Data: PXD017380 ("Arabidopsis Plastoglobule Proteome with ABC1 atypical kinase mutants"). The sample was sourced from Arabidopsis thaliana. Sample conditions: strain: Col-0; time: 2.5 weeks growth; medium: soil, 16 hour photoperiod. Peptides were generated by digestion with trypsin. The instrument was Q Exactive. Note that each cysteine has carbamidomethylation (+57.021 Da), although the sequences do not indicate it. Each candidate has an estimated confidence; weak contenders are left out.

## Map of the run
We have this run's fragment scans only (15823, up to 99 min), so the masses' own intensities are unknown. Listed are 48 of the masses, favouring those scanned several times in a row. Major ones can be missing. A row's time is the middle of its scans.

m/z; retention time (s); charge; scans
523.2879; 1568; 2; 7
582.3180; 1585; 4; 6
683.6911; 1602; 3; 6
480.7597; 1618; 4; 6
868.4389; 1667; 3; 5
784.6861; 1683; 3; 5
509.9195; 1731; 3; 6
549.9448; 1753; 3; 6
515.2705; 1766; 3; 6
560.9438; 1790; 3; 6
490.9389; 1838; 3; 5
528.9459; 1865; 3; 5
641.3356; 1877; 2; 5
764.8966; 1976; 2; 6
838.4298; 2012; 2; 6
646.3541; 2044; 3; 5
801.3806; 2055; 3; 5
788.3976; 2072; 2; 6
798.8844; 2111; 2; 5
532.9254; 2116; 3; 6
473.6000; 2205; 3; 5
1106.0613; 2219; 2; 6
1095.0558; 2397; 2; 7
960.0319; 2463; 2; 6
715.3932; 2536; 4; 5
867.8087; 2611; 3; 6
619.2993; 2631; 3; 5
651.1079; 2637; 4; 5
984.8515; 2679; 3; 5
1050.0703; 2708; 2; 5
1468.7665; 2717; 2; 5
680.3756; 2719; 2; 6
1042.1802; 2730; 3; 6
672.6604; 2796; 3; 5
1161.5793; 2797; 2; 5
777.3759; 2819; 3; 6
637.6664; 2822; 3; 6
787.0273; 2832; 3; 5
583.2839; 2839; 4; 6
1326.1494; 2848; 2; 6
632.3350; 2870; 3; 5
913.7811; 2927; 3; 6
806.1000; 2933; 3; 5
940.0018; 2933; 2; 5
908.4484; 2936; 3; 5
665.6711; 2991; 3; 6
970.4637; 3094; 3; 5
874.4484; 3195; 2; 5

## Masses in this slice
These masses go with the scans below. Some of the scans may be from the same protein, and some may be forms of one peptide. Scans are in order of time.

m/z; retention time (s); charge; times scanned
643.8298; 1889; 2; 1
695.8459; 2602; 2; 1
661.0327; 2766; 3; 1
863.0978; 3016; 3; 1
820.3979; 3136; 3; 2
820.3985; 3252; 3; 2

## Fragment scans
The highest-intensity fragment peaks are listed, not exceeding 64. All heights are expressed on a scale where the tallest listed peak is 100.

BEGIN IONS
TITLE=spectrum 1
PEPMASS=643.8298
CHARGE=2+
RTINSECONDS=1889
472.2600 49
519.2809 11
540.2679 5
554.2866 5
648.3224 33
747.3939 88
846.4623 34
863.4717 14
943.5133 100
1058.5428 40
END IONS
Peptide: DLDPVVEETAAK, almost certain, 99%
Marked peaks: 472.2600 = y9++, 519.2809 = y5, 540.2679 = b5, 554.2866 = int. PVVEE, 648.3224 = y6, 747.3939 = y7, 846.4623 = y8, 943.5133 = y9, 1058.5428 = y10

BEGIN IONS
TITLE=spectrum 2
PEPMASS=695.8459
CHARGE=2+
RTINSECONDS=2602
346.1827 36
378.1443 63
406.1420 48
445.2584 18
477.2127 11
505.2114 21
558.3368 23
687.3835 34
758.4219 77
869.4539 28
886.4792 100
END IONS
Peptide: M(+15.99)SGNGVAAEARPSK, more likely than not, 65% / M(+15.99)SGNVGAAEARPSK, less likely, 15% / something unlisted, less likely, 20%
Two adjacent residues could be the other way round.
Marked peaks (top candidate): 378.1443 = a4, 406.1420 = b4, 558.3368 = y5, 687.3835 = y6, 758.4219 = y7

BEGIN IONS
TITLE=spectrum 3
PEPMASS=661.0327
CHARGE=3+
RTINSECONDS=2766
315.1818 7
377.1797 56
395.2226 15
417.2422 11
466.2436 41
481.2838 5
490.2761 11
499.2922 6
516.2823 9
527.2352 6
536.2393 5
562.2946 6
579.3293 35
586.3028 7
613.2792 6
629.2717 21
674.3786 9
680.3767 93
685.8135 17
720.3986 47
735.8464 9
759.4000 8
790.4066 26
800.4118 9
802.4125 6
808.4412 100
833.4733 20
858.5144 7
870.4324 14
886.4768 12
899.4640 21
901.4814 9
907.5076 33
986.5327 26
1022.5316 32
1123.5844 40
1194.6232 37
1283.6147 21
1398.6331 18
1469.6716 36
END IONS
Peptide: VFIGLSGLATDVQTLYQR, almost certain, 99%
Marked peaks: 466.2436 = y3, 562.2946 = y9++, 579.3293 = y4, 680.3767 = y5, 808.4412 = y6, 858.5144 = b9, 907.5076 = y7, 1022.5316 = y8, 1123.5844 = y9, 1194.6232 = y10

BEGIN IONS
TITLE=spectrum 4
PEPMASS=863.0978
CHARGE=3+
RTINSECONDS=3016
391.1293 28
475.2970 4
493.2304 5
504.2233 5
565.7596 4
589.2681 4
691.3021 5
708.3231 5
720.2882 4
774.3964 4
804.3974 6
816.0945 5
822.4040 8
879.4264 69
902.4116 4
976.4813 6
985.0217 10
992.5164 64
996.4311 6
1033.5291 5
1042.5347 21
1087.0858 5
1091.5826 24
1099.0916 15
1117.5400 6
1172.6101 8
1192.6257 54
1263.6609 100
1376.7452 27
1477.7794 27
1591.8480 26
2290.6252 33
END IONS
Peptide: DQM(+15.99)IDTYLNTLATVLGSMEEAKK, almost certain, 99%
Marked peaks: 391.1293 = b3, 493.2304 = int. IDTY, 720.2882 = b6, 804.3974 = y7-H2O, 822.4040 = y7, 879.4264 = y8, 985.0217 = y18++, 992.5164 = y9, 996.4311 = b8, 1033.5291 = y19-H2O++, 1042.5347 = y19++, 1091.5826 = y10, 1099.0916 = y20++, 1172.6101 = y21++, 1192.6257 = y11, 1263.6609 = y12, 1376.7452 = y13, 1477.7794 = y14, 1591.8480 = y15

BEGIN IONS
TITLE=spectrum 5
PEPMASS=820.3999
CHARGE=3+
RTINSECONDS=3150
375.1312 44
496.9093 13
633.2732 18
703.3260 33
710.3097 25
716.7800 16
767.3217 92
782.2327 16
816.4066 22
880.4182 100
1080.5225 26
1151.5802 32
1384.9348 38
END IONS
Peptide: DQMIDTYLNTLATVLGSM(+15.99)EEAK, highly likely, 90%
Marked peaks: 375.1312 = b3, 703.3260 = y7-CH4SO, 710.3097 = y6, 767.3217 = y7, 880.4182 = y8, 1080.5225 = y10, 1151.5802 = y11

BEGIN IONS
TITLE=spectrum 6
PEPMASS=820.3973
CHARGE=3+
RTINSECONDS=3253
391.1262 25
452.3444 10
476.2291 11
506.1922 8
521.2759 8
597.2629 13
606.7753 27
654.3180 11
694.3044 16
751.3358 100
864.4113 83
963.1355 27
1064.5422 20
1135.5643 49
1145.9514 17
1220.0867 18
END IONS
Compared with scan 4, the neutral mass is about 128.10 Da lighter. Shared peaks include scan 4's b3. Shifted by that mass: that scan's y7 to 694.3044 (y6 here), y8 to 751.3358 (y7 here), y9 to 864.4113 (y8 here), y11 to 1064.5422 (y10 here), y12 to 1135.5643 (y11 here).
Peptide: DQM(+15.99)IDTYLNTLATVLGSMEEAK, highly likely, 90%
Marked peaks: 391.1262 = b3, 476.2291 = y4, 694.3044 = y6, 751.3358 = y7, 864.4113 = y8, 1064.5422 = y10, 1135.5643 = y11

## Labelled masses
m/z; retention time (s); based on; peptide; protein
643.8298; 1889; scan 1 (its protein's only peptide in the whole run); DLDPVVEETAAK; WAS/WASL-interacting family protein (F4HYQ1) (rests on one peptide)
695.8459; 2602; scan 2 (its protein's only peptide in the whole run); M(+15.99)SGNGVAAEARPSK (uncertain); GLT1, if the peptide is right (rests on one peptide)
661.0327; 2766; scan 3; VFIGLSGLATDVQTLYQR; PBC1
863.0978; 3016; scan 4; DQM(+15.99)IDTYLNTLATVLGSMEEAKK; MORF9
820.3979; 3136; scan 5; DQMIDTYLNTLATVLGSM(+15.99)EEAK; MORF9
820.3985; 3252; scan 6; DQM(+15.99)IDTYLNTLATVLGSMEEAK; MORF9

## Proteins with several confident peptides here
- Scans 4, 5 and 6: 2 peptides of Multiple organellar RNA editing factor 9, chloroplastic (MORF9, Q9LPZ1). These scans cover residues 105-127 of its 232 residues.